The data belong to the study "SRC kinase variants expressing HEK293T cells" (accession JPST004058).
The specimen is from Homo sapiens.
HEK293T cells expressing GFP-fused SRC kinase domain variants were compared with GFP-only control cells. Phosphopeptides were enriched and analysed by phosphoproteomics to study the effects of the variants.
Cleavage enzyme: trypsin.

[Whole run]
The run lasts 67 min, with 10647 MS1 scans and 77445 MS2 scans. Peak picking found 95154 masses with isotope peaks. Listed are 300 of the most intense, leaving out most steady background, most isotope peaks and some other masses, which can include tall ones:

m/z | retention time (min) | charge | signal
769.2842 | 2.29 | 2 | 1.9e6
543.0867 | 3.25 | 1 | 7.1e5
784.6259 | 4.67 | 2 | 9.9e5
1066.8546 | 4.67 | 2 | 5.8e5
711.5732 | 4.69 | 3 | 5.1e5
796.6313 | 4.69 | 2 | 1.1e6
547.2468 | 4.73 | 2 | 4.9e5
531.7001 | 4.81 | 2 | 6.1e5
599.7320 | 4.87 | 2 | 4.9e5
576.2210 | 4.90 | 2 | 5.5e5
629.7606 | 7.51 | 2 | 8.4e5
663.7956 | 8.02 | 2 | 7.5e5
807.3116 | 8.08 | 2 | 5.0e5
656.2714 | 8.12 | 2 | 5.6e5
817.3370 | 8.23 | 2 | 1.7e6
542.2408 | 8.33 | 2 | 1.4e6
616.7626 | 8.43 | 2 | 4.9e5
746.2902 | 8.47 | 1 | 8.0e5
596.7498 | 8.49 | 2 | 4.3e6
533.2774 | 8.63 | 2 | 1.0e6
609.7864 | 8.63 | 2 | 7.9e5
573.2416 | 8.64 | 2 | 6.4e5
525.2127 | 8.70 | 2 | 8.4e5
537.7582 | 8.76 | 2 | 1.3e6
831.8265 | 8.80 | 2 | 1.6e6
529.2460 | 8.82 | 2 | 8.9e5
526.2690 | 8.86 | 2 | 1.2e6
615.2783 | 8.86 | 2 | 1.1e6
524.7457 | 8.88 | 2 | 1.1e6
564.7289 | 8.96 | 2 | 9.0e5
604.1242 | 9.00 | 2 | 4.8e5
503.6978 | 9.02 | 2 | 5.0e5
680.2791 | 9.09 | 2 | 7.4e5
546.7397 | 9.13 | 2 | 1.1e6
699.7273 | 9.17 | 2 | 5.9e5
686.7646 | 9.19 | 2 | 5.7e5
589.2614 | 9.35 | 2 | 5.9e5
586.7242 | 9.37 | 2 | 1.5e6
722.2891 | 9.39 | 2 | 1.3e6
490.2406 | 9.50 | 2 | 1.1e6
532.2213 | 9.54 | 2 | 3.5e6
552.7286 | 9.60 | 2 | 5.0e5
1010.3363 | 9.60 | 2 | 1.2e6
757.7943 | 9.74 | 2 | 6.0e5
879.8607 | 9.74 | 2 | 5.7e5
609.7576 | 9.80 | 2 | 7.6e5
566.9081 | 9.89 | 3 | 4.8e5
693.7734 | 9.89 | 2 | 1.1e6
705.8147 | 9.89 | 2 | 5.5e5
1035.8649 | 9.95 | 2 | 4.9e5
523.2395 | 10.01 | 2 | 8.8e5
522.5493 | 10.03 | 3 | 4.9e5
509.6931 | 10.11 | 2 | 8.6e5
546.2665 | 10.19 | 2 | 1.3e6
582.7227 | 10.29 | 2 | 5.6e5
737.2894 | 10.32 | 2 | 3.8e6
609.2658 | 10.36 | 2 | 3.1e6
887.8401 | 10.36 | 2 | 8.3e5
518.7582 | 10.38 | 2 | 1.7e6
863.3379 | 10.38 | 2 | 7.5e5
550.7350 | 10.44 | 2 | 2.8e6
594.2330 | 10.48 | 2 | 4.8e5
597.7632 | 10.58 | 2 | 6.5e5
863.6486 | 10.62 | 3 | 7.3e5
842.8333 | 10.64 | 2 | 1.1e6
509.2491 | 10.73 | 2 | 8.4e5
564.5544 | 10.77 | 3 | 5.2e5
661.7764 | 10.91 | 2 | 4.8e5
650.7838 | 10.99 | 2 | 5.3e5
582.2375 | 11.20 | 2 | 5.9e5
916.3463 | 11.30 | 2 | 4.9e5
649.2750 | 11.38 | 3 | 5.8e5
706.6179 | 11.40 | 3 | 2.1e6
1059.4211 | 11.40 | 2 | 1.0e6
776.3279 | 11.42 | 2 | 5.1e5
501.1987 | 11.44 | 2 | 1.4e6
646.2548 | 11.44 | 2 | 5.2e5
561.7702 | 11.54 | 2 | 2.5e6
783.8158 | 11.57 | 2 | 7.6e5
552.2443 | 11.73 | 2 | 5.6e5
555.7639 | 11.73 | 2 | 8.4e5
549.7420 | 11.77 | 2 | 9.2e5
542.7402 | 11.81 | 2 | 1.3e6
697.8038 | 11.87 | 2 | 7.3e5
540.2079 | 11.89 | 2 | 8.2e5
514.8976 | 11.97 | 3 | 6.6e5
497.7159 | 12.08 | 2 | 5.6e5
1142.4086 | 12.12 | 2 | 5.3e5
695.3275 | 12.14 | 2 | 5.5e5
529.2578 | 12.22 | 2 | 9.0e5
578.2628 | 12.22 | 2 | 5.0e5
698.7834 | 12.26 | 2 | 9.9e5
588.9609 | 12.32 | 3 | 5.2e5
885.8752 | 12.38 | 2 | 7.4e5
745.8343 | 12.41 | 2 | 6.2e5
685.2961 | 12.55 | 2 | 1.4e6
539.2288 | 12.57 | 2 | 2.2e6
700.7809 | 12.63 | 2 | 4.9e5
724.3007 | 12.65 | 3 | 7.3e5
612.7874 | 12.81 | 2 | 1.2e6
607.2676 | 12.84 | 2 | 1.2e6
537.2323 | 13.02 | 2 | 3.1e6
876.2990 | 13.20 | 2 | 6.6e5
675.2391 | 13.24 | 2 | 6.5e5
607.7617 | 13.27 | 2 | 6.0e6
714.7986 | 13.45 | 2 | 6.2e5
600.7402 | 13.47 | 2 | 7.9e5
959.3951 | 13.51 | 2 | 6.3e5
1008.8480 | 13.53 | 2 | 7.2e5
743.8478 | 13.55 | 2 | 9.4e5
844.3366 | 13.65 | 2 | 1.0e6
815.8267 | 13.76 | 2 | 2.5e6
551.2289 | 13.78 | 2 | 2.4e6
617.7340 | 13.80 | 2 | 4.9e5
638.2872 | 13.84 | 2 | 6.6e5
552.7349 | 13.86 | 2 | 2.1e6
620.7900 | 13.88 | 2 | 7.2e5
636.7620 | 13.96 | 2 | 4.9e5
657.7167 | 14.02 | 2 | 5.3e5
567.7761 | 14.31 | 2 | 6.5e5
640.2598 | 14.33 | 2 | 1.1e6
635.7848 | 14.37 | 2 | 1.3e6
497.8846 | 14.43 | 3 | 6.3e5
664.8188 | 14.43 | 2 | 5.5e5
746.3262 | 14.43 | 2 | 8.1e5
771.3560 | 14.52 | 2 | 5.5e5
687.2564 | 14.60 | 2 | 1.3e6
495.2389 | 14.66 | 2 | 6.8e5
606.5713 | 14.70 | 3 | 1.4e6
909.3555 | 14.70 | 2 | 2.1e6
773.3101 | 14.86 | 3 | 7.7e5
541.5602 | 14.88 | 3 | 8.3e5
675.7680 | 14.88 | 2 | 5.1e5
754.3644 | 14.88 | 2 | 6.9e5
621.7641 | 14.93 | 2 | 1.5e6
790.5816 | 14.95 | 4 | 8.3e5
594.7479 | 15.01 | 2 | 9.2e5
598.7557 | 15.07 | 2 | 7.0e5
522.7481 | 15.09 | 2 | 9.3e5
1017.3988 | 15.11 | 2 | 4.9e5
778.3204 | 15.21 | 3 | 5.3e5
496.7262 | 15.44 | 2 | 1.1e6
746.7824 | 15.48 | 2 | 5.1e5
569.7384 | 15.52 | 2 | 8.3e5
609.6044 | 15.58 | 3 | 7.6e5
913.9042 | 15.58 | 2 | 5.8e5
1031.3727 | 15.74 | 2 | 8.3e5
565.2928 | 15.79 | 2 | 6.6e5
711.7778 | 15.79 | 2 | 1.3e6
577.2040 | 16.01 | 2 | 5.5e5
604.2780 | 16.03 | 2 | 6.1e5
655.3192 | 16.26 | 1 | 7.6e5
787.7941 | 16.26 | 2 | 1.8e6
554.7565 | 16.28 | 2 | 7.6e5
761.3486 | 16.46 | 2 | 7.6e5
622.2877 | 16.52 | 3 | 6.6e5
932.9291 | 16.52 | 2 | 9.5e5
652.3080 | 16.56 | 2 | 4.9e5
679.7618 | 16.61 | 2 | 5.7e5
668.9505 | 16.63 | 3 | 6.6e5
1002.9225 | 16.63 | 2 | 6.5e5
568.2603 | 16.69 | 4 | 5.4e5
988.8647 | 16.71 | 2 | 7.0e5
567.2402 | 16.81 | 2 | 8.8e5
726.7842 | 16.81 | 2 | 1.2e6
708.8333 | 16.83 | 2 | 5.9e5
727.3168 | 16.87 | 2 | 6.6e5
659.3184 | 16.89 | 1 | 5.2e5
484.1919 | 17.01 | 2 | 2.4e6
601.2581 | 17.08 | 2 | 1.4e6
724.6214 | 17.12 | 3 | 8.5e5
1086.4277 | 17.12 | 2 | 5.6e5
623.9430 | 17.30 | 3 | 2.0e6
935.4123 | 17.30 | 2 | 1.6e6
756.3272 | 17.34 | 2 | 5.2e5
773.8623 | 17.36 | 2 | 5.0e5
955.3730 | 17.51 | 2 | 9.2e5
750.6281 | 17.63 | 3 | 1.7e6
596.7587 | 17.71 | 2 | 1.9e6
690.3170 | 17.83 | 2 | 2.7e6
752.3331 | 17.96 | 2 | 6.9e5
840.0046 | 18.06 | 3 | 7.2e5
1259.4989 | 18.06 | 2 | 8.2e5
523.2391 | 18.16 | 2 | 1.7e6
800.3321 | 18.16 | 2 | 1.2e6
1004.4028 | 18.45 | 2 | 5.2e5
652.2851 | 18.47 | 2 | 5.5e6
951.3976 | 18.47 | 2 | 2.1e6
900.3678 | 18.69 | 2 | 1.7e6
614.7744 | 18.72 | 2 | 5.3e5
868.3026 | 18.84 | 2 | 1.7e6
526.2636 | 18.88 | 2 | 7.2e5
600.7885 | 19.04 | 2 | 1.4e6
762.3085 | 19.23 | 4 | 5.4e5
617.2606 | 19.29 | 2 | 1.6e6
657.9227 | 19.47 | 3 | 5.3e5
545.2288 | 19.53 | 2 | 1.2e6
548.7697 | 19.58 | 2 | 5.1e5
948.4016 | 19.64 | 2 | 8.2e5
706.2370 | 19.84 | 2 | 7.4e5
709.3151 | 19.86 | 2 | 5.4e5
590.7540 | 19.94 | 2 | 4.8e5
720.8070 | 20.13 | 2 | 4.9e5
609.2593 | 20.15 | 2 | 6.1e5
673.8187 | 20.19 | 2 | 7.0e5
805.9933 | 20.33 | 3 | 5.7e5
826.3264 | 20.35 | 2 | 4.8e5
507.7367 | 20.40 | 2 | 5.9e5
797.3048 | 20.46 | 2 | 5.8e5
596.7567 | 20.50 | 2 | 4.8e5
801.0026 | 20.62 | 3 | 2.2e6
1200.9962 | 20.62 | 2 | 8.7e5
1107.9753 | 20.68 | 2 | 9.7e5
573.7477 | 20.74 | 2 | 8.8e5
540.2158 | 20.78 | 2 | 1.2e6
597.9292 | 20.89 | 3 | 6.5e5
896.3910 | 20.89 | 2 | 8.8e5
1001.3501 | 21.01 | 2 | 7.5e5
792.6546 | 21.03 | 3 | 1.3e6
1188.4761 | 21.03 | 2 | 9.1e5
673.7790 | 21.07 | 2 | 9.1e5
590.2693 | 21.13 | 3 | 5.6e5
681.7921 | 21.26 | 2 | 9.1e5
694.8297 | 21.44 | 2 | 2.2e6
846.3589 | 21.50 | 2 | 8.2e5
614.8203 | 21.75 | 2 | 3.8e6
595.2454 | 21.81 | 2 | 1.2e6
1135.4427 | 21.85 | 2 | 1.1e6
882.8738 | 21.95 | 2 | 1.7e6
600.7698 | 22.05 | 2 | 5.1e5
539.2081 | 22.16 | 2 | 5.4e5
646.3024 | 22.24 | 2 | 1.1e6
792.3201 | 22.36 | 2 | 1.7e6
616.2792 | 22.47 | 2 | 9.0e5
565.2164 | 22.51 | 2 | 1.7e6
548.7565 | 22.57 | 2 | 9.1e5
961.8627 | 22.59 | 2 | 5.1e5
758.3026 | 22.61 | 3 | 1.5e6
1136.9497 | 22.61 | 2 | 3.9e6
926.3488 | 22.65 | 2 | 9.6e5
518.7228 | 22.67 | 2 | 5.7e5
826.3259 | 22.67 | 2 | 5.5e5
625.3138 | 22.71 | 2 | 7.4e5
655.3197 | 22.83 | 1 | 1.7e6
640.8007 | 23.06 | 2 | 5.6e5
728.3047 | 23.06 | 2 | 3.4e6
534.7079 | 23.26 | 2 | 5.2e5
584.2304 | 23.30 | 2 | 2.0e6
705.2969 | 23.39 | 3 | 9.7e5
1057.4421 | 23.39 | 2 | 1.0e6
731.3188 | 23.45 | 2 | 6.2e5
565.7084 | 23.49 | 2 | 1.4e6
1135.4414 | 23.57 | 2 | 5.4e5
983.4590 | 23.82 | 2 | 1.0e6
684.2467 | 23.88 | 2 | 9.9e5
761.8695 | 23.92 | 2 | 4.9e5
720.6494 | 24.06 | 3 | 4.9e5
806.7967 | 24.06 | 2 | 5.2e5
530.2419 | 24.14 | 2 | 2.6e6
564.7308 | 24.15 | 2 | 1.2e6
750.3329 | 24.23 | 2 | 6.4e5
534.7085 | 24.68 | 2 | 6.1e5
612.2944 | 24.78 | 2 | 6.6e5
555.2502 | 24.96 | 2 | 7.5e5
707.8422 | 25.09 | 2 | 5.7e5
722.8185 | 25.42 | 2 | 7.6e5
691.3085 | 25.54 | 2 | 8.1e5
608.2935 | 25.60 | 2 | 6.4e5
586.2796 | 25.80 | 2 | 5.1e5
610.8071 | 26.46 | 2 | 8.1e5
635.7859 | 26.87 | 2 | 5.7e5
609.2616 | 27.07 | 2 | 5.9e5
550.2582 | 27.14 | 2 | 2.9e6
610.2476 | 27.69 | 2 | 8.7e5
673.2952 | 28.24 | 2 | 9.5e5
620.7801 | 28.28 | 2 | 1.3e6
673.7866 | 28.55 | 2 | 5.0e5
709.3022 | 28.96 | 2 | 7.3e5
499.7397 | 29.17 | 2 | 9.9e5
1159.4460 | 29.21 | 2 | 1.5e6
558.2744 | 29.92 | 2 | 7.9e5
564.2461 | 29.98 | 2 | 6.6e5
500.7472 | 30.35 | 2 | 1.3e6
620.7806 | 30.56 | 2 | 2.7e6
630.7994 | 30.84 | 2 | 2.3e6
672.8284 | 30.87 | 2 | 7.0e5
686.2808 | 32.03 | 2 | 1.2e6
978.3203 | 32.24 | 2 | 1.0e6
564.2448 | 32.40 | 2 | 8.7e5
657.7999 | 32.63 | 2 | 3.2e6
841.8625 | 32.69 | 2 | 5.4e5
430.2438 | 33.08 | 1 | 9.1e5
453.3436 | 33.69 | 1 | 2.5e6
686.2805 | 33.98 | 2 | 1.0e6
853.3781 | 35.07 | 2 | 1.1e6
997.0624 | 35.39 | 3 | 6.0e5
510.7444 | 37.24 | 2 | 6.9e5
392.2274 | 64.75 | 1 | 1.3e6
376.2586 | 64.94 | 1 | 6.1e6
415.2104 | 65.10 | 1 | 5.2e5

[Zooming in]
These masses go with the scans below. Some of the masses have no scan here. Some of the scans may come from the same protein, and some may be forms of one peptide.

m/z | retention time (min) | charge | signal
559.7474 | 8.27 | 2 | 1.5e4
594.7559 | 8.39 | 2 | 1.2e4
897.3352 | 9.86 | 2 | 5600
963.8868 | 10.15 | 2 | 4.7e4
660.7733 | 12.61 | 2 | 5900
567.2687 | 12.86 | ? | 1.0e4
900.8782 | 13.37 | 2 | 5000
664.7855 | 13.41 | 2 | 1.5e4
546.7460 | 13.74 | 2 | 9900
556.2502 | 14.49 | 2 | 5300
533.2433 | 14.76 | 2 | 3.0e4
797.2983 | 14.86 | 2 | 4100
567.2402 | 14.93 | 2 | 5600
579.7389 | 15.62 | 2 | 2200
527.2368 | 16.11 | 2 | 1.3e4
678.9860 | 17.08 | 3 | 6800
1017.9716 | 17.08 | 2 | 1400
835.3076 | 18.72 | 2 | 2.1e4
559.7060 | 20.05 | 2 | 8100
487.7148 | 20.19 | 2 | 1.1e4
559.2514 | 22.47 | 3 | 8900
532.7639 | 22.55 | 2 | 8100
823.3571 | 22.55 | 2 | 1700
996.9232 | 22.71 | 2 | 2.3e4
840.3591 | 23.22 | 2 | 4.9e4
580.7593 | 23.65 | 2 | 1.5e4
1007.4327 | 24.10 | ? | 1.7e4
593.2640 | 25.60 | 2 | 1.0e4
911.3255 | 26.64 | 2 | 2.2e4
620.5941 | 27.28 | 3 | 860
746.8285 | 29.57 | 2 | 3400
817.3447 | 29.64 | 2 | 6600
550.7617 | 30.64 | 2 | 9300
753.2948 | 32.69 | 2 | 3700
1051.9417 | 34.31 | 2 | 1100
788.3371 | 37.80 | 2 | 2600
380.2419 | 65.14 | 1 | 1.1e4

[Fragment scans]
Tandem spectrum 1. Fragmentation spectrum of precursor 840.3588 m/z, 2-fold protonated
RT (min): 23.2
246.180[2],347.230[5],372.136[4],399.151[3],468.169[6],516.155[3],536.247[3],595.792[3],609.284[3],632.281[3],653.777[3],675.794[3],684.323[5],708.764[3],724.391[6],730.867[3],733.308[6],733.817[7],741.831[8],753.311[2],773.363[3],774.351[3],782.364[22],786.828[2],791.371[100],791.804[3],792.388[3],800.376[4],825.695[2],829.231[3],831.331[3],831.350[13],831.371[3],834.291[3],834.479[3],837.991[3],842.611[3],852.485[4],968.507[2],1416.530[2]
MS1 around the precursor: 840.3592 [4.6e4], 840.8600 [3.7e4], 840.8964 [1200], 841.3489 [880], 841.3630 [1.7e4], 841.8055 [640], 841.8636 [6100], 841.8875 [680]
Top candidate: VDDSS(+79.97)EDKTEFTVK
Probability: 75%
Other possibilities: VDDS(+79.97)SEDKTEFTVK 25%
Protein: Alanine--tRNA ligase, cytoplasmic (AARS1, P49588)
Assignments, assuming the first: 246.18 = y2, 347.23 = y3, 399.15 = b4-H2O, 632.28 = y10²⁺, 675.79 = y11²⁺, 684.32 = y12-H3PO4²⁺, 708.76 = b12-H2O²⁺, 724.39 = y6, 733.31 = y12²⁺, 741.83 = y13-H3PO4²⁺, 791.37 = prec-H3PO4²⁺, 831.35 = prec-H2O²⁺, 834.48 = y7-H2O, 852.49 = y7, 1416.53 = b12-H2O

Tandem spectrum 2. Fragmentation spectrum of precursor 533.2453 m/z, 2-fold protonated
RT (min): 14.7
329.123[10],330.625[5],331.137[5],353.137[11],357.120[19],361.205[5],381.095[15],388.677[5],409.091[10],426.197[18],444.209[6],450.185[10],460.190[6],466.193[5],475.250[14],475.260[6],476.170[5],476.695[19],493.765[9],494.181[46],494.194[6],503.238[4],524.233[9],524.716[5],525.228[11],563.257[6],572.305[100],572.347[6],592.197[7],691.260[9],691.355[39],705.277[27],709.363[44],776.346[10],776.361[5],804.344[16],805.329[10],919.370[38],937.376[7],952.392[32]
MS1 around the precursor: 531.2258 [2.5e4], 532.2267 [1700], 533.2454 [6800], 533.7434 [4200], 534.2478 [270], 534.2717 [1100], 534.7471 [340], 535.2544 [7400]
Top candidate: IY(+79.97)HPNVDK
Probability: 99%
Protein: Ubiquitin-conjugating enzyme E2 N (UBE2N, P61088) (or a close relative)
Assignments: 329.12 = a2, 353.14 = b5²⁺, 357.12 = b2, 361.21 = y3, 381.10 = internal Y(+79.97)H, 426.20 = internal PNVD, 460.19 = b7²⁺, 475.25 = y4, 476.17 = b3-H2O, 476.70 = y7²⁺, 494.18 = b3, 524.23 = prec-H2O²⁺, 572.31 = y5, 691.36 = y6-H2O, 705.28 = b5, 709.36 = y6, 776.35 = a6, 804.34 = b6, 919.37 = b7, 952.39 = y7

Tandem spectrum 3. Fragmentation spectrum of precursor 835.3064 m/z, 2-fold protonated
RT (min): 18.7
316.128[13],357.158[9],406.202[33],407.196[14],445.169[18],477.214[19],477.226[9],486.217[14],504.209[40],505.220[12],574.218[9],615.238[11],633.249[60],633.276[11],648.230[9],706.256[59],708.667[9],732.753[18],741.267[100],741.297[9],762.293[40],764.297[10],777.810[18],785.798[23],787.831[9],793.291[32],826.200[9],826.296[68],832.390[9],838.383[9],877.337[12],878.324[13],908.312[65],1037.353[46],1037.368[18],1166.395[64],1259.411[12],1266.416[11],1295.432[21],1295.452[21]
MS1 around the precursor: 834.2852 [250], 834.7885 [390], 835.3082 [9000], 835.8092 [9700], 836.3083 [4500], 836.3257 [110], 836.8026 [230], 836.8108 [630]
Top candidate: STWEEEDSGY(+79.97)GSSR
Probability: 99%
Protein: Pre-mRNA-splicing factor ATP-dependent RNA helicase PRP16 (DHX38, Q92620)
Assignments: 316.13 = internal WE, 357.16 = b3-H2O, 406.20 = y4, 445.17 = internal WEE, 504.21 = b4, 574.22 = internal WEEE, 615.24 = b5-H2O, 633.25 = b5, 648.23 = y11²⁺, 706.26 = y6, 732.75 = y12-NH3²⁺, 741.27 = y12²⁺, 762.29 = b6, 793.29 = y7, 826.30 = prec-H2O²⁺, 877.34 = b7, 908.31 = y8, 1037.35 = y9, 1166.40 = y10, 1295.45 = y11

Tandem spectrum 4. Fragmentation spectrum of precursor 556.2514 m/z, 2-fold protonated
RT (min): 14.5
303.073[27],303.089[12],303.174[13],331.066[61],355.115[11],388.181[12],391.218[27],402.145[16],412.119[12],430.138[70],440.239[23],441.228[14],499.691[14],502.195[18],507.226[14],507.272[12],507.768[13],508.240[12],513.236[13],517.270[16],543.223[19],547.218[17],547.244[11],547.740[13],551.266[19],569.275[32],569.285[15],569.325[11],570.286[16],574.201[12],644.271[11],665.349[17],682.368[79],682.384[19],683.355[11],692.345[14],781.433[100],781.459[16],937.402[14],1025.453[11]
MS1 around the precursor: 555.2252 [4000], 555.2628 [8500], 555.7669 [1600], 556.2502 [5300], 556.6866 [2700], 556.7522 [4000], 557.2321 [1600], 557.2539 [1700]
Top candidate: SY(+79.97)VLEHQR
Probability: 99%
Protein: Zinc finger protein 445 (ZNF445, P59923)
Assignments: 303.07 = a2, 303.17 = y2, 331.07 = b2, 391.22 = y6²⁺, 402.15 = a3, 412.12 = b3-H2O, 430.14 = b3, 440.24 = y3, 543.22 = b4, 547.24 = prec-H2O²⁺, 547.74 = prec-NH3²⁺, 551.27 = y4-H2O, 569.28 = y4, 665.35 = y5-NH3, 682.37 = y5, 781.43 = y6

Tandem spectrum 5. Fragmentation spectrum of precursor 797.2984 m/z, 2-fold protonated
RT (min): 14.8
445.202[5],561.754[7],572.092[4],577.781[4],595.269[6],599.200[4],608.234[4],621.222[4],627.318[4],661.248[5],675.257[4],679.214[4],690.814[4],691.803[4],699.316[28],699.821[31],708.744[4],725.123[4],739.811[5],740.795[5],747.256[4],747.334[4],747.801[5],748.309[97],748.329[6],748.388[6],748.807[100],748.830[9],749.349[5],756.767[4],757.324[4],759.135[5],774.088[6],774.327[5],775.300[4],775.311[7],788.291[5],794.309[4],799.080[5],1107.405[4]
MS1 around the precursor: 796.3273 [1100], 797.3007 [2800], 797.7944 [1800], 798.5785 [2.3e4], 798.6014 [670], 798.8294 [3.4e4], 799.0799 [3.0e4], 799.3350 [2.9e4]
Top candidate: DEELS(+79.97)SEES(+79.97)PRR
Probability: 45%
Other possibilities: DEELSS(+79.97)EES(+79.97)PRR 35%; DEELS(+79.97)S(+79.97)EESPRR 5%
Protein: Chromatin-remodeling ATPase INO80 (INO80, Q9ULG1)
Assignments, assuming the first: 561.75 = y9-H3PO4²⁺, 595.27 = y4, 661.25 = b11-H3PO4²⁺, 675.26 = y10²⁺, 748.31 = prec-H3PO4²⁺, 748.81 = prec-H3PO4²⁺ iso1, 788.29 = prec-H2O²⁺, 1107.41 = y8

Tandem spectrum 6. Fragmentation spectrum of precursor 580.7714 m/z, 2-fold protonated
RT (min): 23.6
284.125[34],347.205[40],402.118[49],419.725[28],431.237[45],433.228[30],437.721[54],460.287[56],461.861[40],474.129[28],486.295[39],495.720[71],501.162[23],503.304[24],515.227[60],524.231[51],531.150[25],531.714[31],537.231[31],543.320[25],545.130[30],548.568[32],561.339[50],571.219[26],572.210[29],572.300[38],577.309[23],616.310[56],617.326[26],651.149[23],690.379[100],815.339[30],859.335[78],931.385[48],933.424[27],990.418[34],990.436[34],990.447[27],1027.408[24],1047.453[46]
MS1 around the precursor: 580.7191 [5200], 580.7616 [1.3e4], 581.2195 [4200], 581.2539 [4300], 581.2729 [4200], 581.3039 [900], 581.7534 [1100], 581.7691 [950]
Top candidate: LGGY(+79.97)ETITAR
Probability: 99%
Protein: AT-rich interactive domain-containing protein 5B (ARID5B, Q14865)
Assignments: 347.21 = y3, 460.29 = y4, 474.13 = internal Y(+79.97)ET, 495.72 = y8²⁺, 515.23 = y9-H2O²⁺, 524.23 = y9²⁺, 531.15 = internal GY(+79.97)ET, 543.32 = y5-H2O, 561.34 = y5, 690.38 = y6, 990.44 = y8, 1047.45 = y9

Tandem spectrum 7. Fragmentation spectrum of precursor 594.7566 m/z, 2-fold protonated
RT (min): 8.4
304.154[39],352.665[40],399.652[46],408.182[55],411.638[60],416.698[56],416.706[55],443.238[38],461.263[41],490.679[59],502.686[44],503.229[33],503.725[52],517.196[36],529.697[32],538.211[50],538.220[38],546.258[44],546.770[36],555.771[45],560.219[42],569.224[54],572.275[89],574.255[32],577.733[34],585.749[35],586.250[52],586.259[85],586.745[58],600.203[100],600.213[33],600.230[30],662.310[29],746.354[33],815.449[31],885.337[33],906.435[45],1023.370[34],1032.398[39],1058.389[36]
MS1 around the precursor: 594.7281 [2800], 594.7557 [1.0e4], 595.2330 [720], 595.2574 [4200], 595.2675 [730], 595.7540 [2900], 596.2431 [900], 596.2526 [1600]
Top candidate: IY(+79.97)QDERER
Probability: 99%
Protein: DNA-binding protein SATB2 (SATB2, Q9UPW6) (or a close relative)
Assignments: 304.15 = y2, 352.67 = y5²⁺, 408.18 = y6-NH3²⁺, 416.70 = y6²⁺, 443.24 = y3-NH3, 529.70 = y7-NH3²⁺, 538.21 = y7²⁺, 572.28 = y4-NH3, 585.75 = prec-H2O²⁺, 586.25 = prec-NH3²⁺, 600.20 = b4, 885.34 = b6, 1058.39 = y7-NH3

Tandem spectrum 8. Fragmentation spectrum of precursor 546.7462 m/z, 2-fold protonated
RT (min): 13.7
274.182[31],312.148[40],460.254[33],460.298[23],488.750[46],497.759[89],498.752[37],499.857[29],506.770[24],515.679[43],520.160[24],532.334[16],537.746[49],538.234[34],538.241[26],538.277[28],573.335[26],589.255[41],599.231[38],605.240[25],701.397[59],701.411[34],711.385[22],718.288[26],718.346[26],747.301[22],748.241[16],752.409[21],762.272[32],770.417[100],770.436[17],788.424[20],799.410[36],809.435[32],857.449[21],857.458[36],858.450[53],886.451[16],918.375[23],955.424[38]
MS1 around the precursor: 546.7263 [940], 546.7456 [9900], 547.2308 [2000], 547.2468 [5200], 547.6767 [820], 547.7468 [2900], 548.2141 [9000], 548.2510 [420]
Top candidate: HS(+79.97)SQIEGVR
Probability: 70%
Other possibilities: HSS(+79.97)QIEGVR 25%
Protein: Bromodomain and WD repeat-containing protein 3 (BRWD3, Q6RI45)
Assignments, assuming the first: 460.25 = y4, 497.76 = prec-H3PO4²⁺, 520.16 = b4, 537.75 = prec-H2O²⁺, 538.23 = prec-NH3²⁺, 573.34 = y5, 701.40 = y6, 762.27 = b6, 770.42 = y7-H2O, 788.42 = y7, 857.45 = y8-H3PO4, 918.38 = b8, 955.42 = y8

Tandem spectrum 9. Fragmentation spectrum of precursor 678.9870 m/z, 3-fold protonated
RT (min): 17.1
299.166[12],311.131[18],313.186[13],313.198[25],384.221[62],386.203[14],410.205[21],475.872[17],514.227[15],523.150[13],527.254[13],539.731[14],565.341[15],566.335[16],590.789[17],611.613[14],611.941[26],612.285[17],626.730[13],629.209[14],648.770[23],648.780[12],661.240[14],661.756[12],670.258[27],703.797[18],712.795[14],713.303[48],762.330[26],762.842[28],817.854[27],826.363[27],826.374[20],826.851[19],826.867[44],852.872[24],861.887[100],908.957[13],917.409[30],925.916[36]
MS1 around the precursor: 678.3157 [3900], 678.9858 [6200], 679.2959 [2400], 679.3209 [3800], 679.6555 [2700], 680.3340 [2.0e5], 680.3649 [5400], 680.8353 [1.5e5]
Top candidate: ALQAQVQY(+79.97)QQQHEQQK
Probability: 90%
Protein: Spindle assembly abnormal protein 6 homolog (SASS6, Q6UVJ0)
Assignments: 313.19 = b3, 384.22 = b4, 386.20 = y3-NH3, 527.25 = y8²⁺, 648.77 = y9²⁺, 703.80 = y10-H2O²⁺, 712.80 = y10²⁺, 762.33 = y11²⁺, 817.85 = y12-NH3²⁺, 826.36 = y12²⁺, 826.87 = y12²⁺ iso1, 852.87 = y13-H2O²⁺, 861.89 = y13²⁺, 917.41 = y14-NH3²⁺, 925.92 = y14²⁺

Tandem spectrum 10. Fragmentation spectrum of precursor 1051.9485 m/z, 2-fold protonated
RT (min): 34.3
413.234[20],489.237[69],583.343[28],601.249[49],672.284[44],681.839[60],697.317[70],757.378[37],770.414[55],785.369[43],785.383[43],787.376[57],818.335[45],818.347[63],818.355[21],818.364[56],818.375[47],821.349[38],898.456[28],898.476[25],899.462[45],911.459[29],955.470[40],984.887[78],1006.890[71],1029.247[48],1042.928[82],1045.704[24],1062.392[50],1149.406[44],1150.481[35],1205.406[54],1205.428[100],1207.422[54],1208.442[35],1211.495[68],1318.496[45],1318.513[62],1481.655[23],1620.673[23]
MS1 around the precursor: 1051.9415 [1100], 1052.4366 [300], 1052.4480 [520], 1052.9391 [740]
Top candidate: LDQEDALLGSY(+79.97)PVDDGC(+57.02)R
Probability: 80%
Other possibilities: LDQEDALLGS(+79.97)YPVDDGC(+57.02)R 5%
Protein: Tubulin-folding cofactor B (TBCB, Q99426)
Assignments, assuming the first: 601.25 = b5, 672.28 = b6, 757.38 = a7, 785.37 = b7, 818.35 = y7, 898.46 = b8, 955.47 = b9, 1042.93 = prec-H2O²⁺, 1205.43 = y10, 1318.51 = y11, 1481.66 = b13

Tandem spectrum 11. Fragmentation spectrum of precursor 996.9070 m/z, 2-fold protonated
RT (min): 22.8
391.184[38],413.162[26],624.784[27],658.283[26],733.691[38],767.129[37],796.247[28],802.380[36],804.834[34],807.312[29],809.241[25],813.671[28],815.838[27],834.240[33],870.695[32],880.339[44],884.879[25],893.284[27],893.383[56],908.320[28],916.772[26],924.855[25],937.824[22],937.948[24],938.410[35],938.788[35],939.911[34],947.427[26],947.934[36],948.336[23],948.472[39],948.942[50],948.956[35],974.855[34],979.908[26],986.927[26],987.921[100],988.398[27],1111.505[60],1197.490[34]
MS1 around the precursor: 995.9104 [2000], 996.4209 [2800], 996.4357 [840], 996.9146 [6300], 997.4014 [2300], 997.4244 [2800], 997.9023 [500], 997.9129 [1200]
Top candidate: REDQEGS(+79.97)PPETSLPY(+79.97)K
Probability: 40%
Other possibilities: REDQEGS(+79.97)PPETS(+79.97)LPYK 15%; REDQEGS(+79.97)PPET(+79.97)SLPYK 5%
Protein: Myb-related protein B (MYBL2, P10244), if the peptide is right
Assignments, assuming the first: 658.28 = b5, 988.40 = prec-NH3²⁺, 1111.51 = y9

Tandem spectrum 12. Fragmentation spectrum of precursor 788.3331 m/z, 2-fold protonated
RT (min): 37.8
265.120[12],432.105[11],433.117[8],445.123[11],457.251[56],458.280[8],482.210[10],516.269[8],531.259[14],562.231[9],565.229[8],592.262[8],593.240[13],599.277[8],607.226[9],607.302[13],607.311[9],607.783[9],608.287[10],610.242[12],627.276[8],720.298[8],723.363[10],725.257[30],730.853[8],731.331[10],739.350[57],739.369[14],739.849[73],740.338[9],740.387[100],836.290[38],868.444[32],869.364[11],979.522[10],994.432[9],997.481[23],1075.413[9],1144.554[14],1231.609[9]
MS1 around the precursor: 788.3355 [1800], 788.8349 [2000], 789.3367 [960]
Top candidate: TYS(+79.97)FEQPWPNAR
Probability: 95%
Protein: Partitioning defective 3 homolog (PARD3, Q8TEW0)
Assignments: 265.12 = b2, 457.25 = y4, 607.30 = y10-H3PO4²⁺, 610.24 = b5-H3PO4, 723.36 = y6-NH3, 739.35 = prec-H3PO4²⁺, 739.85 = prec-H3PO4²⁺ iso1, 740.39 = y6, 836.29 = b6, 868.44 = y7, 997.48 = y8, 1144.55 = y9

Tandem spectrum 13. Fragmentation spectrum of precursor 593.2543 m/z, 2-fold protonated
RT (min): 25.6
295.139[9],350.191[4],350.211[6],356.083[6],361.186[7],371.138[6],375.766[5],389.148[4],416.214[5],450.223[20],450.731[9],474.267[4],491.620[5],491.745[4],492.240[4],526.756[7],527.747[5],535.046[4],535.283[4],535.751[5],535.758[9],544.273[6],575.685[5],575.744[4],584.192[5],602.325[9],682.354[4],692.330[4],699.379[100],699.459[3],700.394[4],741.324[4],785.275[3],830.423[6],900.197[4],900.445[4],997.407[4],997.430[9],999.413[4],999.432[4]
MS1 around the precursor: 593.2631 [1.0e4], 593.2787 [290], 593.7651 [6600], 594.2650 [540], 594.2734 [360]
Top candidate: STS(+79.97)MPQLGER
Probability: 95%
Protein: Phosphatidylcholine transfer protein (PCTP, Q9UKL6)
Assignments: 350.19 = y6²⁺, 356.08 = b3, 361.19 = y3, 389.15 = b4-H3PO4, 450.22 = y8-H3PO4²⁺, 474.27 = y4, 544.27 = prec-H3PO4²⁺, 602.33 = y5, 682.35 = y6-NH3, 699.38 = y6, 830.42 = y7, 997.41 = y8

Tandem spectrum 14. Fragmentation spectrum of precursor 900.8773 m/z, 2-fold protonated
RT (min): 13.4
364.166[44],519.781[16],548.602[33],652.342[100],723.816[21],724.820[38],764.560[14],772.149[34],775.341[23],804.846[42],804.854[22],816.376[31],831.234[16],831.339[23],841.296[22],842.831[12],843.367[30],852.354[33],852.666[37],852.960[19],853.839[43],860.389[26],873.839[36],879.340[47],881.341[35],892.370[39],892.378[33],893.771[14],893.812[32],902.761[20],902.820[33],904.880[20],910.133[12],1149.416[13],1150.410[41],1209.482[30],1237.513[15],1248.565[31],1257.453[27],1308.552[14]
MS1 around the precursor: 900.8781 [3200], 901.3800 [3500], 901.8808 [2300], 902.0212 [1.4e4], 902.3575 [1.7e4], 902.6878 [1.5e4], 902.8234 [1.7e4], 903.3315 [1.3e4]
Top candidate: IHSGEKPY(+79.97)GC(+57.02)VEC(+57.02)GK
Probability: 90%
Protein: Zinc finger protein 24 (ZNF24, P17028)
Assignments: 364.17 = y3, 652.34 = b6, 892.37 = prec-NH3²⁺, 1149.42 = y9, 1209.48 = b10, 1308.55 = b11

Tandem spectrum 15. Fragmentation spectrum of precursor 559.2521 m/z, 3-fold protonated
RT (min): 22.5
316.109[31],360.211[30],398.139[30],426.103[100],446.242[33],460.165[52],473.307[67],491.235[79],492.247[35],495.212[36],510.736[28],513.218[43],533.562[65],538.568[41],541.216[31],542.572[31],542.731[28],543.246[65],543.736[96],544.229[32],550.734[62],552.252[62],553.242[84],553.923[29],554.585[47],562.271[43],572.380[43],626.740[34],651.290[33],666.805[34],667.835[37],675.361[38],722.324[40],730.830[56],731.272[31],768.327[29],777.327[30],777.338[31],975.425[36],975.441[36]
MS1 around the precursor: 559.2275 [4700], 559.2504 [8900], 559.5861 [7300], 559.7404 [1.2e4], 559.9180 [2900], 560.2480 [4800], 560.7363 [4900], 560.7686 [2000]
Top candidate: NTEDLQC(+57.02)Y(+79.97)VKPTK
Probability: 99%
Protein: Protein Jade-3 (JADE3, Q92613)
Assignments: 460.17 = b4, 473.31 = y4, 543.25 = y8-H2O²⁺, 543.74 = y8-NH3²⁺, 552.25 = y8²⁺, 553.24 = prec-H2O³⁺, 572.38 = y5, 722.32 = y11-NH3²⁺, 730.83 = y11²⁺, 975.44 = y7

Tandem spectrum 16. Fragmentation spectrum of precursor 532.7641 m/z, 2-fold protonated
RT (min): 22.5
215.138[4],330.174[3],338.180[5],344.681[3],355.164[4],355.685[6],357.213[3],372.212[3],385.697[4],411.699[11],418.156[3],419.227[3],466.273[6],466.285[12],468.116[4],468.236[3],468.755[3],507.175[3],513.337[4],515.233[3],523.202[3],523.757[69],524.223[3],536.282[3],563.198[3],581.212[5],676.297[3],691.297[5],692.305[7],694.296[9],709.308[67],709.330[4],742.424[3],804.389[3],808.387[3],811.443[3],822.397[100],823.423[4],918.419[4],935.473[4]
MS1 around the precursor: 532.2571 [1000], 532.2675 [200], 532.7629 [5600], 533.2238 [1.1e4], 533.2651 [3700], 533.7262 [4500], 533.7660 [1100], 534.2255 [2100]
Top candidate: EILY(+79.97)YRK
Probability: 85%
Other possibilities: EILYY(+79.97)RK 15%
Protein: SWI/SNF-related matrix-associated actin-dependent regulator of chromatin subfamily A member 1 (SMARCA1, P28370)
Assignments, assuming the first: 215.14 = a2, 355.16 = y4²⁺, 411.70 = y5²⁺, 466.27 = y3, 468.24 = y6²⁺, 523.76 = prec-H2O²⁺, 563.20 = internal Y(+79.97)YR, 691.30 = y4-H2O, 709.31 = y4, 822.40 = y5, 918.42 = b6, 935.47 = y6

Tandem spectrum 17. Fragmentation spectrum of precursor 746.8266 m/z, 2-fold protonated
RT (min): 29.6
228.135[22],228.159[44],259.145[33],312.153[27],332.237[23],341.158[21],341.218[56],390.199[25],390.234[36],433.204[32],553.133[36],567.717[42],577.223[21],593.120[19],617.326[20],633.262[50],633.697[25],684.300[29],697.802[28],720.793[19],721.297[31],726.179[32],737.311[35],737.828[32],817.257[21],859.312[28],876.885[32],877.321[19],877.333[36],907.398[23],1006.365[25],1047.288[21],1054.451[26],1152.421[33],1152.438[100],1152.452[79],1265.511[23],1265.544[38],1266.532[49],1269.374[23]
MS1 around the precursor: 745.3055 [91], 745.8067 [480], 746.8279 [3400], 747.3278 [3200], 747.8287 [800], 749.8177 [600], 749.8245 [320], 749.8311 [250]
Top candidate: VQIFEYNENT(+79.97)R
Probability: 70%
Other possibilities: VQIFEY(+79.97)NENTR 20%
Protein: Nucleoporin SEH1 (SEH1L, Q96EE3)
Assignments, assuming the first: 228.14 = b2, 341.22 = b3, 390.20 = internal IFE, 567.72 = y8-H2O²⁺, 617.33 = b5, 633.26 = y9²⁺, 737.83 = prec-H2O²⁺, 859.31 = y6-NH3, 907.40 = y7-H3PO4, 1054.45 = y8-H3PO4, 1152.44 = y8, 1265.51 = y9

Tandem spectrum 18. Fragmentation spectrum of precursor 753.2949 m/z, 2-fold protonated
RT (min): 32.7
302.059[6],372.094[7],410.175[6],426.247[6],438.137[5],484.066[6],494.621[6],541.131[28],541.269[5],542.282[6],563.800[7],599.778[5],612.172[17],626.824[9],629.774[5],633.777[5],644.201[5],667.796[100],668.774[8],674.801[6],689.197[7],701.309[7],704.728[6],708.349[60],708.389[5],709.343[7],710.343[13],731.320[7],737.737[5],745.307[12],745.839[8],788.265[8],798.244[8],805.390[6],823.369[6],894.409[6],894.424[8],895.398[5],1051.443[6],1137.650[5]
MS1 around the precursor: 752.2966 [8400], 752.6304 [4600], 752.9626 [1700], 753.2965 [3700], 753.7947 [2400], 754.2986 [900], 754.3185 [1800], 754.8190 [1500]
Top candidate: (-17.03)-QEY(+79.97)GAADPGFTMR
Probability: 90%
Protein: Leucine-rich repeat and calponin homology domain-containing protein 2 (LRCH2, Q5VUJ6)
Assignments: 372.09 = internal Y(+79.97)GA, 541.13 = b4, 612.17 = b5, 708.35 = y6, 798.24 = b7, 823.37 = y7, 894.41 = y8

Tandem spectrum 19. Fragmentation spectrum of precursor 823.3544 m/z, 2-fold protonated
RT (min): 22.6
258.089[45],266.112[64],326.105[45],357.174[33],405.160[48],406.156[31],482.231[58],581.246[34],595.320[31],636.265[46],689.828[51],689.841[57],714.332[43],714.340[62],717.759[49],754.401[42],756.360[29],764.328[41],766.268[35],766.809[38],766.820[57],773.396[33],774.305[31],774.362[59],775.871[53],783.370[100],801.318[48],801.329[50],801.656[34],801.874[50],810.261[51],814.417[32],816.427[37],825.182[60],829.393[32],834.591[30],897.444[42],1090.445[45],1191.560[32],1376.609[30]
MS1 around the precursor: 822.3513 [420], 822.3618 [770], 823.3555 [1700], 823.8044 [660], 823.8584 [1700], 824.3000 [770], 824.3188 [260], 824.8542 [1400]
Top candidate: LQDEANY(+79.97)HLYGSR
Probability: 90%
Protein: Receptor-interacting serine/threonine-protein kinase 1 (RIPK1, Q13546)
Assignments: 357.17 = b3, 482.23 = y4, 595.32 = y5, 636.27 = y10-H2O²⁺, 766.81 = y12²⁺, 774.36 = prec-H3PO4²⁺

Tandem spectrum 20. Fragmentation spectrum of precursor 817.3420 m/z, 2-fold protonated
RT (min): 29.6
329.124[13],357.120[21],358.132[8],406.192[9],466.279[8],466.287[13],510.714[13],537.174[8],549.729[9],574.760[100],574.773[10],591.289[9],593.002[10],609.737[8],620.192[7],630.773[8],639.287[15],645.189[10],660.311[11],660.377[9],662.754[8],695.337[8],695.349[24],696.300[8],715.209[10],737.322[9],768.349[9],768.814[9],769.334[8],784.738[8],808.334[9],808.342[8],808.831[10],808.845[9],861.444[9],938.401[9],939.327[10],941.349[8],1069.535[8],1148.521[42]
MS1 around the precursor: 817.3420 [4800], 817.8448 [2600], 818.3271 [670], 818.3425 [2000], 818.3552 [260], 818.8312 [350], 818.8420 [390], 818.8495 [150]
Top candidate: Y(+79.97)LEPLY(+79.97)NDYRK
Probability: 99%
Protein: Pre-mRNA-splicing factor 38A (PRPF38A, Q8NAV1)
Assignments: 329.12 = a2, 357.12 = b2, 466.28 = y3, 574.76 = y8²⁺, 630.77 = y9-NH3²⁺, 639.29 = y9²⁺, 695.35 = y5, 696.30 = b5, 768.35 = prec-H3PO4²⁺, 808.33 = prec-H2O²⁺, 808.83 = prec-NH3²⁺, 939.33 = b6, 1148.52 = y8

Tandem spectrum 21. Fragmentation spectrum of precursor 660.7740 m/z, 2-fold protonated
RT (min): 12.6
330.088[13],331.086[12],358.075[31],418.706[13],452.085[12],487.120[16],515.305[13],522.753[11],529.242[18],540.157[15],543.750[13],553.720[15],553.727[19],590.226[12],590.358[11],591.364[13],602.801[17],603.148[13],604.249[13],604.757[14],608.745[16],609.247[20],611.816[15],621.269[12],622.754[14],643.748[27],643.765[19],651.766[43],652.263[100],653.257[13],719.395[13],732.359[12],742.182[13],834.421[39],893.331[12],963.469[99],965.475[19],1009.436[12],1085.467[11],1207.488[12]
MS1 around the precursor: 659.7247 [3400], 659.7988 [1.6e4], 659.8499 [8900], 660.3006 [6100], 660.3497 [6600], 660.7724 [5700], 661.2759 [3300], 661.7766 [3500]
Top candidate: NY(+79.97)EQKC(+57.02)RDK
Probability: 80%
Protein: Proline-serine-threonine phosphatase-interacting protein 2 (PSTPIP2, Q9H939), if the peptide is right
Assignments: 330.09 = a2, 358.08 = b2, 487.12 = b3, 651.77 = prec-H2O²⁺, 652.26 = prec-NH3²⁺, 834.42 = y6, 963.47 = y7

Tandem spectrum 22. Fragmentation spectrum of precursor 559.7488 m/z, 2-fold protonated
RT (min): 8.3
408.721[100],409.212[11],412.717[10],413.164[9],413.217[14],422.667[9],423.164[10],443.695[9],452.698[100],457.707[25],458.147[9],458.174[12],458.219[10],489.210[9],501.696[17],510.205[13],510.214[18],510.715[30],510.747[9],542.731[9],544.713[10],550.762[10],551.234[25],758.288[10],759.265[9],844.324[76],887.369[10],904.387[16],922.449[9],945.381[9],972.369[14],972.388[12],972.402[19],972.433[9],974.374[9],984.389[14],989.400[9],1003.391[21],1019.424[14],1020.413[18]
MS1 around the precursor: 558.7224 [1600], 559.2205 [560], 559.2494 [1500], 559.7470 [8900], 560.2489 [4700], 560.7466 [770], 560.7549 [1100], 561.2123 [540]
Top candidate: VDY(+79.97)RTEQK
Probability: 99%
Protein: Pre-mRNA-splicing factor ATP-dependent RNA helicase PRP16 (DHX38, Q92620)
Assignments: 422.67 = b6²⁺, 423.16 = b6²⁺ iso1, 443.70 = y6-H2O²⁺, 452.70 = y6²⁺, 501.70 = y7-NH3²⁺, 510.21 = y7²⁺, 551.23 = prec-NH3²⁺, 844.32 = b6, 887.37 = y6-NH3, 904.39 = y6, 972.39 = b7, 1019.42 = y7

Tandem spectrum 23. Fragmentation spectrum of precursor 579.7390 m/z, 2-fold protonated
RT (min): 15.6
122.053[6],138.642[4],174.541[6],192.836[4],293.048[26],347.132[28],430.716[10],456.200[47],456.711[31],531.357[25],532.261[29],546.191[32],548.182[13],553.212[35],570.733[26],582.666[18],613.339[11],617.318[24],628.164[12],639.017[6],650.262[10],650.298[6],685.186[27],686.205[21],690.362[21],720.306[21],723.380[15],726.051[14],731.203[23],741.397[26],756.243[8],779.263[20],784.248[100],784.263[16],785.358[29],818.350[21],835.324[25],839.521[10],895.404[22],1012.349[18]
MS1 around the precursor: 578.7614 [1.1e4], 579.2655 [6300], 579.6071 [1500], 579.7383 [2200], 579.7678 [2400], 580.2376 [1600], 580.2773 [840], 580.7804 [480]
Top candidate: SC(+57.02)HY(+79.97)GVIDK
Probability: 75%
Protein: Motile sperm domain-containing protein 1 (MOSPD1, Q9UJG1), if the peptide is right
Assignments: 456.20 = y7²⁺, 570.73 = prec-H2O²⁺, 628.16 = b4, 685.19 = b5, 784.25 = b6, 1012.35 = b8

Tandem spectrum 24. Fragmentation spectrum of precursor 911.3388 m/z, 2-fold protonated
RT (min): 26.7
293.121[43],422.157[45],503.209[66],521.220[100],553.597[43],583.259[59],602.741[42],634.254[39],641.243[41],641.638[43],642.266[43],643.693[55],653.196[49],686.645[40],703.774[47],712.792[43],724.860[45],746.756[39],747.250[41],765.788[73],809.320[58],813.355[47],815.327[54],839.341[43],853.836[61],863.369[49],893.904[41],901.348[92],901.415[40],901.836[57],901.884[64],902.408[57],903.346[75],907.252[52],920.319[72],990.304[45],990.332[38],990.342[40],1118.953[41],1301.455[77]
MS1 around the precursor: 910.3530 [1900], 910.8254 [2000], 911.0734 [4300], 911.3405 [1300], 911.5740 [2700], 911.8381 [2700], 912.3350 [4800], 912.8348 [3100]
Top candidate: EYEVMYSSS(+79.97)C(+57.02)ETTR
Probability: 25%
Other possibilities: EYEVMYSS(+79.97)SC(+57.02)ETTR 25%; EYEVMYSSSC(+57.02)ET(+79.97)TR 15%; EYEVMYSSSC(+57.02)ETT(+79.97)R 15%
Protein: La-related protein 4 (LARP4, Q71RC2)
Assignments, assuming the first: 422.16 = b3, 503.21 = b4-H2O, 521.22 = b4, 634.25 = b5-H2O, 815.33 = b6, 920.32 = y7, 990.33 = y8-NH3, 1301.46 = y10

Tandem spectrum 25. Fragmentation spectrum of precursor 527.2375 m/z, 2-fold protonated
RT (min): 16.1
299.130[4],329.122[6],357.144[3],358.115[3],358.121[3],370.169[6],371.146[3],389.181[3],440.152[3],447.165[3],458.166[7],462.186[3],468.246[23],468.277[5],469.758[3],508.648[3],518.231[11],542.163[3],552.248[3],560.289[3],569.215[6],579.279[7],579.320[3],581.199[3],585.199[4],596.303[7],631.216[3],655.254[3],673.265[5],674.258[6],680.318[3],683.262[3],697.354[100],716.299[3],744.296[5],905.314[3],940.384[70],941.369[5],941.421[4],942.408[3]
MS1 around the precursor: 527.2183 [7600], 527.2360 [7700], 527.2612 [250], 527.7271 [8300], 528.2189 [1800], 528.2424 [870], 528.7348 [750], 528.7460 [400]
Top candidate: LY(+79.97)TQSAYK
Probability: 99%
Protein: Pre-mRNA-splicing factor ATP-dependent RNA helicase PRP16 (DHX38, Q92620)
Assignments: 329.12 = a2, 440.15 = b3-H2O, 458.17 = b3, 462.19 = y7-NH3²⁺, 468.25 = y4, 518.23 = prec-H2O²⁺, 579.28 = y5-NH3, 596.30 = y5, 655.25 = b5-H2O, 673.27 = b5, 680.32 = y6-NH3, 697.35 = y6, 716.30 = a6, 744.30 = b6, 940.38 = y7

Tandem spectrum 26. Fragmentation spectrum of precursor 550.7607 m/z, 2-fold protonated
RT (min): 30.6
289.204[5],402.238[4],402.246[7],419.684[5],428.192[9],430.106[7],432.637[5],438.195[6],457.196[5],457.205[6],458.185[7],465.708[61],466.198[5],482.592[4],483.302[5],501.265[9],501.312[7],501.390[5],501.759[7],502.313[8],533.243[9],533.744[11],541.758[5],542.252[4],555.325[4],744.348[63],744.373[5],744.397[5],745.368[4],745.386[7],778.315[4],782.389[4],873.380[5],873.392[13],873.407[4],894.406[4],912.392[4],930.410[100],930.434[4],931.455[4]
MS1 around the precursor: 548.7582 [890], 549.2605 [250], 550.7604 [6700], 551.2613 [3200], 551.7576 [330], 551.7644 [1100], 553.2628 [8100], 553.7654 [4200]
Top candidate: GIGEY(+79.97)VNIR
Probability: 99%
Protein: Pre-mRNA-splicing factor ATP-dependent RNA helicase PRP16 (DHX38, Q92620)
Assignments: 402.25 = y3, 428.19 = y6-H2O²⁺, 457.20 = y7-NH3²⁺, 465.71 = y7²⁺, 483.30 = y4-H2O, 501.31 = y4, 541.76 = prec-H2O²⁺, 542.25 = prec-NH3²⁺, 744.35 = y5, 873.39 = y6, 912.39 = y7-H2O, 930.41 = y7

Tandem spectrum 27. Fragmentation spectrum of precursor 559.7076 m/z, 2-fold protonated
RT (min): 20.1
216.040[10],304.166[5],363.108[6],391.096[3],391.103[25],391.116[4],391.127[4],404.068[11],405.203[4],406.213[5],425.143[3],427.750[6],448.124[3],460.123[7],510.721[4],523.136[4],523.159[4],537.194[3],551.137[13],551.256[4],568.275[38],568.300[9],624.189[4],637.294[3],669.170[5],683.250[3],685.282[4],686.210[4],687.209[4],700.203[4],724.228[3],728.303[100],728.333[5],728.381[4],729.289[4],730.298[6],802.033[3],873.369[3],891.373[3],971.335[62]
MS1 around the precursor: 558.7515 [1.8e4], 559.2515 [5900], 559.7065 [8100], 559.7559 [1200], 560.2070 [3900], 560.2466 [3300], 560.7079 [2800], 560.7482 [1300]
Top candidate: FY(+79.97)C(+57.02)YTER
Probability: 99%
Protein: Ribonuclease P protein subunit p21 (RPP21, Q9H633)
Assignments: 304.17 = y2, 363.11 = a2, 391.10 = b2, 404.07 = internal Y(+79.97)C(+57.02), 405.20 = y3, 510.72 = prec-H3PO4²⁺, 523.14 = a3, 551.14 = b3, 551.26 = y4-NH3, 568.28 = y4, 728.30 = y5, 971.34 = y6

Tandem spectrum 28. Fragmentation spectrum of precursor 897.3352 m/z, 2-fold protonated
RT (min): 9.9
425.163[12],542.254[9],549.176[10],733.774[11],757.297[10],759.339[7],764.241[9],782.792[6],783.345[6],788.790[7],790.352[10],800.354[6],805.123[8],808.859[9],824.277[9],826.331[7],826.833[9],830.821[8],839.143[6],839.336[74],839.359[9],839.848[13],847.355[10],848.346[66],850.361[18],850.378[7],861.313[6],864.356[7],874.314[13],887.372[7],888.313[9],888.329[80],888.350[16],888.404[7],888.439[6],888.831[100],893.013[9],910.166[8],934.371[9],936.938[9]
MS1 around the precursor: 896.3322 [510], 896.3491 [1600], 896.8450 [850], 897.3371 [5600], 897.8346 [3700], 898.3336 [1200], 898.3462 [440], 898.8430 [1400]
Top candidate: ETS(+79.97)VSKEDT(+79.97)DHEEK
Probability: 20%
Other possibilities: ETSVS(+79.97)KEDT(+79.97)DHEEK 15%; ETS(+79.97)VS(+79.97)KEDTDHEEK 10%; ET(+79.97)SVS(+79.97)KEDTDHEEK 5%
Protein: PC4 and SFRS1-interacting protein (PSIP1, O75475), if the peptide is right
Assignments, assuming the first: 542.25 = y4, 824.28 = b13²⁺, 848.35 = prec-H3PO4²⁺, 888.33 = prec-H2O²⁺, 888.83 = prec-NH3²⁺

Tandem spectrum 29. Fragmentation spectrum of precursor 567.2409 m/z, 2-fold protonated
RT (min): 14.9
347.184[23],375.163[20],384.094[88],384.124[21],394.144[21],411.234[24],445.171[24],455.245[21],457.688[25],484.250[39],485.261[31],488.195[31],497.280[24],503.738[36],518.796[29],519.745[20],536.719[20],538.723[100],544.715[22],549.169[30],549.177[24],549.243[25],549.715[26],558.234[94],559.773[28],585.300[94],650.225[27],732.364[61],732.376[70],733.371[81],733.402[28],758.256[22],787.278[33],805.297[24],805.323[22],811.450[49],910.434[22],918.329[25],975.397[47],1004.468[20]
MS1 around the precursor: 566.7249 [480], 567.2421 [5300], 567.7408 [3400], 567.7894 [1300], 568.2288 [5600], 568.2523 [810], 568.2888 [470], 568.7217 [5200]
Top candidate: GTY(+79.97)FTHEAK
Probability: 99%
Protein: Cell adhesion molecule 1 (CADM1, Q9BY67)
Assignments: 384.09 = b3-H2O, 394.14 = b6²⁺, 484.25 = y4, 488.20 = y7²⁺, 538.72 = y8²⁺, 549.18 = b4, 558.23 = prec-H2O²⁺, 585.30 = y5, 650.23 = b5, 732.36 = y6, 787.28 = b6, 975.40 = y7

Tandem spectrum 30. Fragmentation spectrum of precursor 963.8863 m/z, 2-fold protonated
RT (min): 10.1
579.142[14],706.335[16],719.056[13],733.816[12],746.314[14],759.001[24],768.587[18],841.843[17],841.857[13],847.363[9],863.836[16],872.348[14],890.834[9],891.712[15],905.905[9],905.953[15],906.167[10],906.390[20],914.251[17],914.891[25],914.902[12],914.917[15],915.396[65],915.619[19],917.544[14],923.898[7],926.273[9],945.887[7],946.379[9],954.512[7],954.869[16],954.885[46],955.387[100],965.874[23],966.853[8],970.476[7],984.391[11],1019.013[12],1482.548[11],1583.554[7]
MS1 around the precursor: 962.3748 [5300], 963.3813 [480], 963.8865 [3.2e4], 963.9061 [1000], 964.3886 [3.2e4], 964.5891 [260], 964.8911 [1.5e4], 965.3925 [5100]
Top candidate: EDTDHEEKAS(+79.97)NEDVTK
Probability: 75%
Other possibilities: EDTDHEEKASNEDVT(+79.97)K 15%
Protein: PC4 and SFRS1-interacting protein (PSIP1, O75475)
Assignments, assuming the first: 733.82 = y12²⁺, 841.84 = y14²⁺, 872.35 = y7, 890.83 = b15²⁺, 914.89 = prec-H3PO4²⁺, 954.89 = prec-H2O²⁺, 955.39 = prec-NH3²⁺, 984.39 = b8, 1482.55 = b13-H3PO4

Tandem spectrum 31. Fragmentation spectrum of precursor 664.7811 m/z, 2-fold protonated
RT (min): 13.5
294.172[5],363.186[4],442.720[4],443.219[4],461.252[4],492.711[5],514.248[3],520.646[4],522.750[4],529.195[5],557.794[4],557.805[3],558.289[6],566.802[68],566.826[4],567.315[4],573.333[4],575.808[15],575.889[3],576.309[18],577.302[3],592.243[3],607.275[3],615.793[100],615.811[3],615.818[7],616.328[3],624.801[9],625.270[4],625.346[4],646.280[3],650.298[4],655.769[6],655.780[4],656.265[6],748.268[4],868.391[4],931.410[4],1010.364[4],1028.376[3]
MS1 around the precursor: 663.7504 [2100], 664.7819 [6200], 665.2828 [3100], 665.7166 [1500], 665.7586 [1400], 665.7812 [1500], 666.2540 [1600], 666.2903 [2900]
Top candidate: RHS(+79.97)S(+79.97)QIEGVR
Probability: 90%
Protein: Bromodomain and WD repeat-containing protein 3 (BRWD3, Q6RI45)
Assignments: 294.17 = b2, 363.19 = b3-H3PO4, 443.22 = y4-NH3, 573.33 = y5, 615.79 = prec-H3PO4²⁺, 655.77 = prec-H2O²⁺, 656.27 = prec-NH3²⁺, 868.39 = y7

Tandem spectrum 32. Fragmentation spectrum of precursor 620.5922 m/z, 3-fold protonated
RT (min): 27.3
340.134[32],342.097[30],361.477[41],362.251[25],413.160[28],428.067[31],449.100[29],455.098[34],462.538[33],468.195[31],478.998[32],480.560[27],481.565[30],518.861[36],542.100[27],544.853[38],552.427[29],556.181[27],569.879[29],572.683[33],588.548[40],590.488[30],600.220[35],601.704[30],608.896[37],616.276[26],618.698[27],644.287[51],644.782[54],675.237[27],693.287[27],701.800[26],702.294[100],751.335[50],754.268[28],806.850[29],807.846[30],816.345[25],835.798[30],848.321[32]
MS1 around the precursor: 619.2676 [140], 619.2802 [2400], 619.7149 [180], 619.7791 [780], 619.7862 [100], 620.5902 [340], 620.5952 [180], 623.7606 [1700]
Top candidate: DNEVDGQDY(+79.97)HFVVSR
Probability: 60%
Protein: Isoform 2 of Disks large homolog 3 (DLG3, Q92796-2) (or a close relative), if the peptide is right
Assignments: 342.10 = b3-NH3, 556.18 = b5-NH3, 618.70 = b10-NH3²⁺, 644.29 = y10²⁺, 693.29 = y11-NH3²⁺, 701.80 = y11²⁺, 751.34 = y12²⁺, 806.85 = y13-H2O²⁺

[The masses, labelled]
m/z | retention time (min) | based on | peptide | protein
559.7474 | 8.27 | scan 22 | VDY(+79.97)RTEQK | DHX38
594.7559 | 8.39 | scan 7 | IY(+79.97)QDERER | SATB2 (or a close relative)
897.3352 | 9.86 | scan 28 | ETS(+79.97)VSKEDT(+79.97)DHEEK (only a guess) | PSIP1, if the peptide is right
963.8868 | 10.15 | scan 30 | EDTDHEEKAS(+79.97)NEDVTK (site uncertain) | PSIP1
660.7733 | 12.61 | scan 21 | NY(+79.97)EQKC(+57.02)RDK (uncertain) | PSTPIP2, if the peptide is right
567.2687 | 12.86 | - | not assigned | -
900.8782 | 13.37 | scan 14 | IHSGEKPY(+79.97)GC(+57.02)VEC(+57.02)GK | ZNF24
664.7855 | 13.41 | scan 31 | RHS(+79.97)S(+79.97)QIEGVR | BRWD3
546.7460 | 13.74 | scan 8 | HS(+79.97)SQIEGVR (site uncertain) | BRWD3
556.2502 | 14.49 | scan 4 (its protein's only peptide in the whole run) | SY(+79.97)VLEHQR | ZNF445 (rests on one peptide)
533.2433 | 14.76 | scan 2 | IY(+79.97)HPNVDK | UBE2N (or a close relative)
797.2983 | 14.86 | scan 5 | DEELS(+79.97)SEES(+79.97)PRR (site uncertain) | INO80
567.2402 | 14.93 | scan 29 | GTY(+79.97)FTHEAK | CADM1
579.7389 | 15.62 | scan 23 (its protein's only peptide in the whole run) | SC(+57.02)HY(+79.97)GVIDK (uncertain) | MOSPD1, if the peptide is right (rests on one peptide)
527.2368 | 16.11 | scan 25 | LY(+79.97)TQSAYK | DHX38
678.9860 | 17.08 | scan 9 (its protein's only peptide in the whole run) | ALQAQVQY(+79.97)QQQHEQQK | SASS6 (rests on one peptide)
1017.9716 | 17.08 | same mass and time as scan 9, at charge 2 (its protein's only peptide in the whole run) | ALQAQVQY(+79.97)QQQHEQQK | SASS6 (rests on one peptide)
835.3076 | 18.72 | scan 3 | STWEEEDSGY(+79.97)GSSR | DHX38
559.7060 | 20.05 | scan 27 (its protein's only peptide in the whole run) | FY(+79.97)C(+57.02)YTER | RPP21 (rests on one peptide)
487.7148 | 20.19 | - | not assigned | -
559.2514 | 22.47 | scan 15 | NTEDLQC(+57.02)Y(+79.97)VKPTK | JADE3
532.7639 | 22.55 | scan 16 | EILY(+79.97)YRK (site uncertain) | SMARCA1
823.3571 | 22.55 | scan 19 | LQDEANY(+79.97)HLYGSR | RIPK1
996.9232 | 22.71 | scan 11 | REDQEGS(+79.97)PPETSLPY(+79.97)K (only a guess) | MYBL2, if the peptide is right
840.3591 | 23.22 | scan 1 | VDDSS(+79.97)EDKTEFTVK (site uncertain) | AARS1
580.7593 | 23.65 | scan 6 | LGGY(+79.97)ETITAR | ARID5B
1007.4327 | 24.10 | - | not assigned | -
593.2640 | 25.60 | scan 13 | STS(+79.97)MPQLGER | PCTP
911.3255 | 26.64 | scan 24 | EYEVMYSSS(+79.97)C(+57.02)ETTR (site uncertain) | LARP4
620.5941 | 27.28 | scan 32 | DNEVDGQDY(+79.97)HFVVSR (uncertain) | DLG3 (or a close relative), if the peptide is right
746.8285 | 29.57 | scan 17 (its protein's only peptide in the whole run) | VQIFEYNENT(+79.97)R (site uncertain) | SEH1L (rests on one peptide)
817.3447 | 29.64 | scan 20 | Y(+79.97)LEPLY(+79.97)NDYRK | PRPF38A
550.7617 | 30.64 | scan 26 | GIGEY(+79.97)VNIR | DHX38
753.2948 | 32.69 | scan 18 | (-17.03)-QEY(+79.97)GAADPGFTMR | LRCH2
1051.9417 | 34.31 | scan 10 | LDQEDALLGSY(+79.97)PVDDGC(+57.02)R (site uncertain) | TBCB
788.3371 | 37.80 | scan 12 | TYS(+79.97)FEQPWPNAR | PARD3
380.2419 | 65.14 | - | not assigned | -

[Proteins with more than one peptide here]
- Scans 3, 22, 25 and 26: 4 peptides of Pre-mRNA-splicing factor ATP-dependent RNA helicase PRP16 (DHX38, Q92620). These scans cover residues 213-226, 497-504, 868-875 and 1086-1094 of its 1227 residues.
- Scans 8 and 31: 2 peptides of Bromodomain and WD repeat-containing protein 3 (BRWD3, Q6RI45). These scans cover residues 700-709 of its 1802 residues.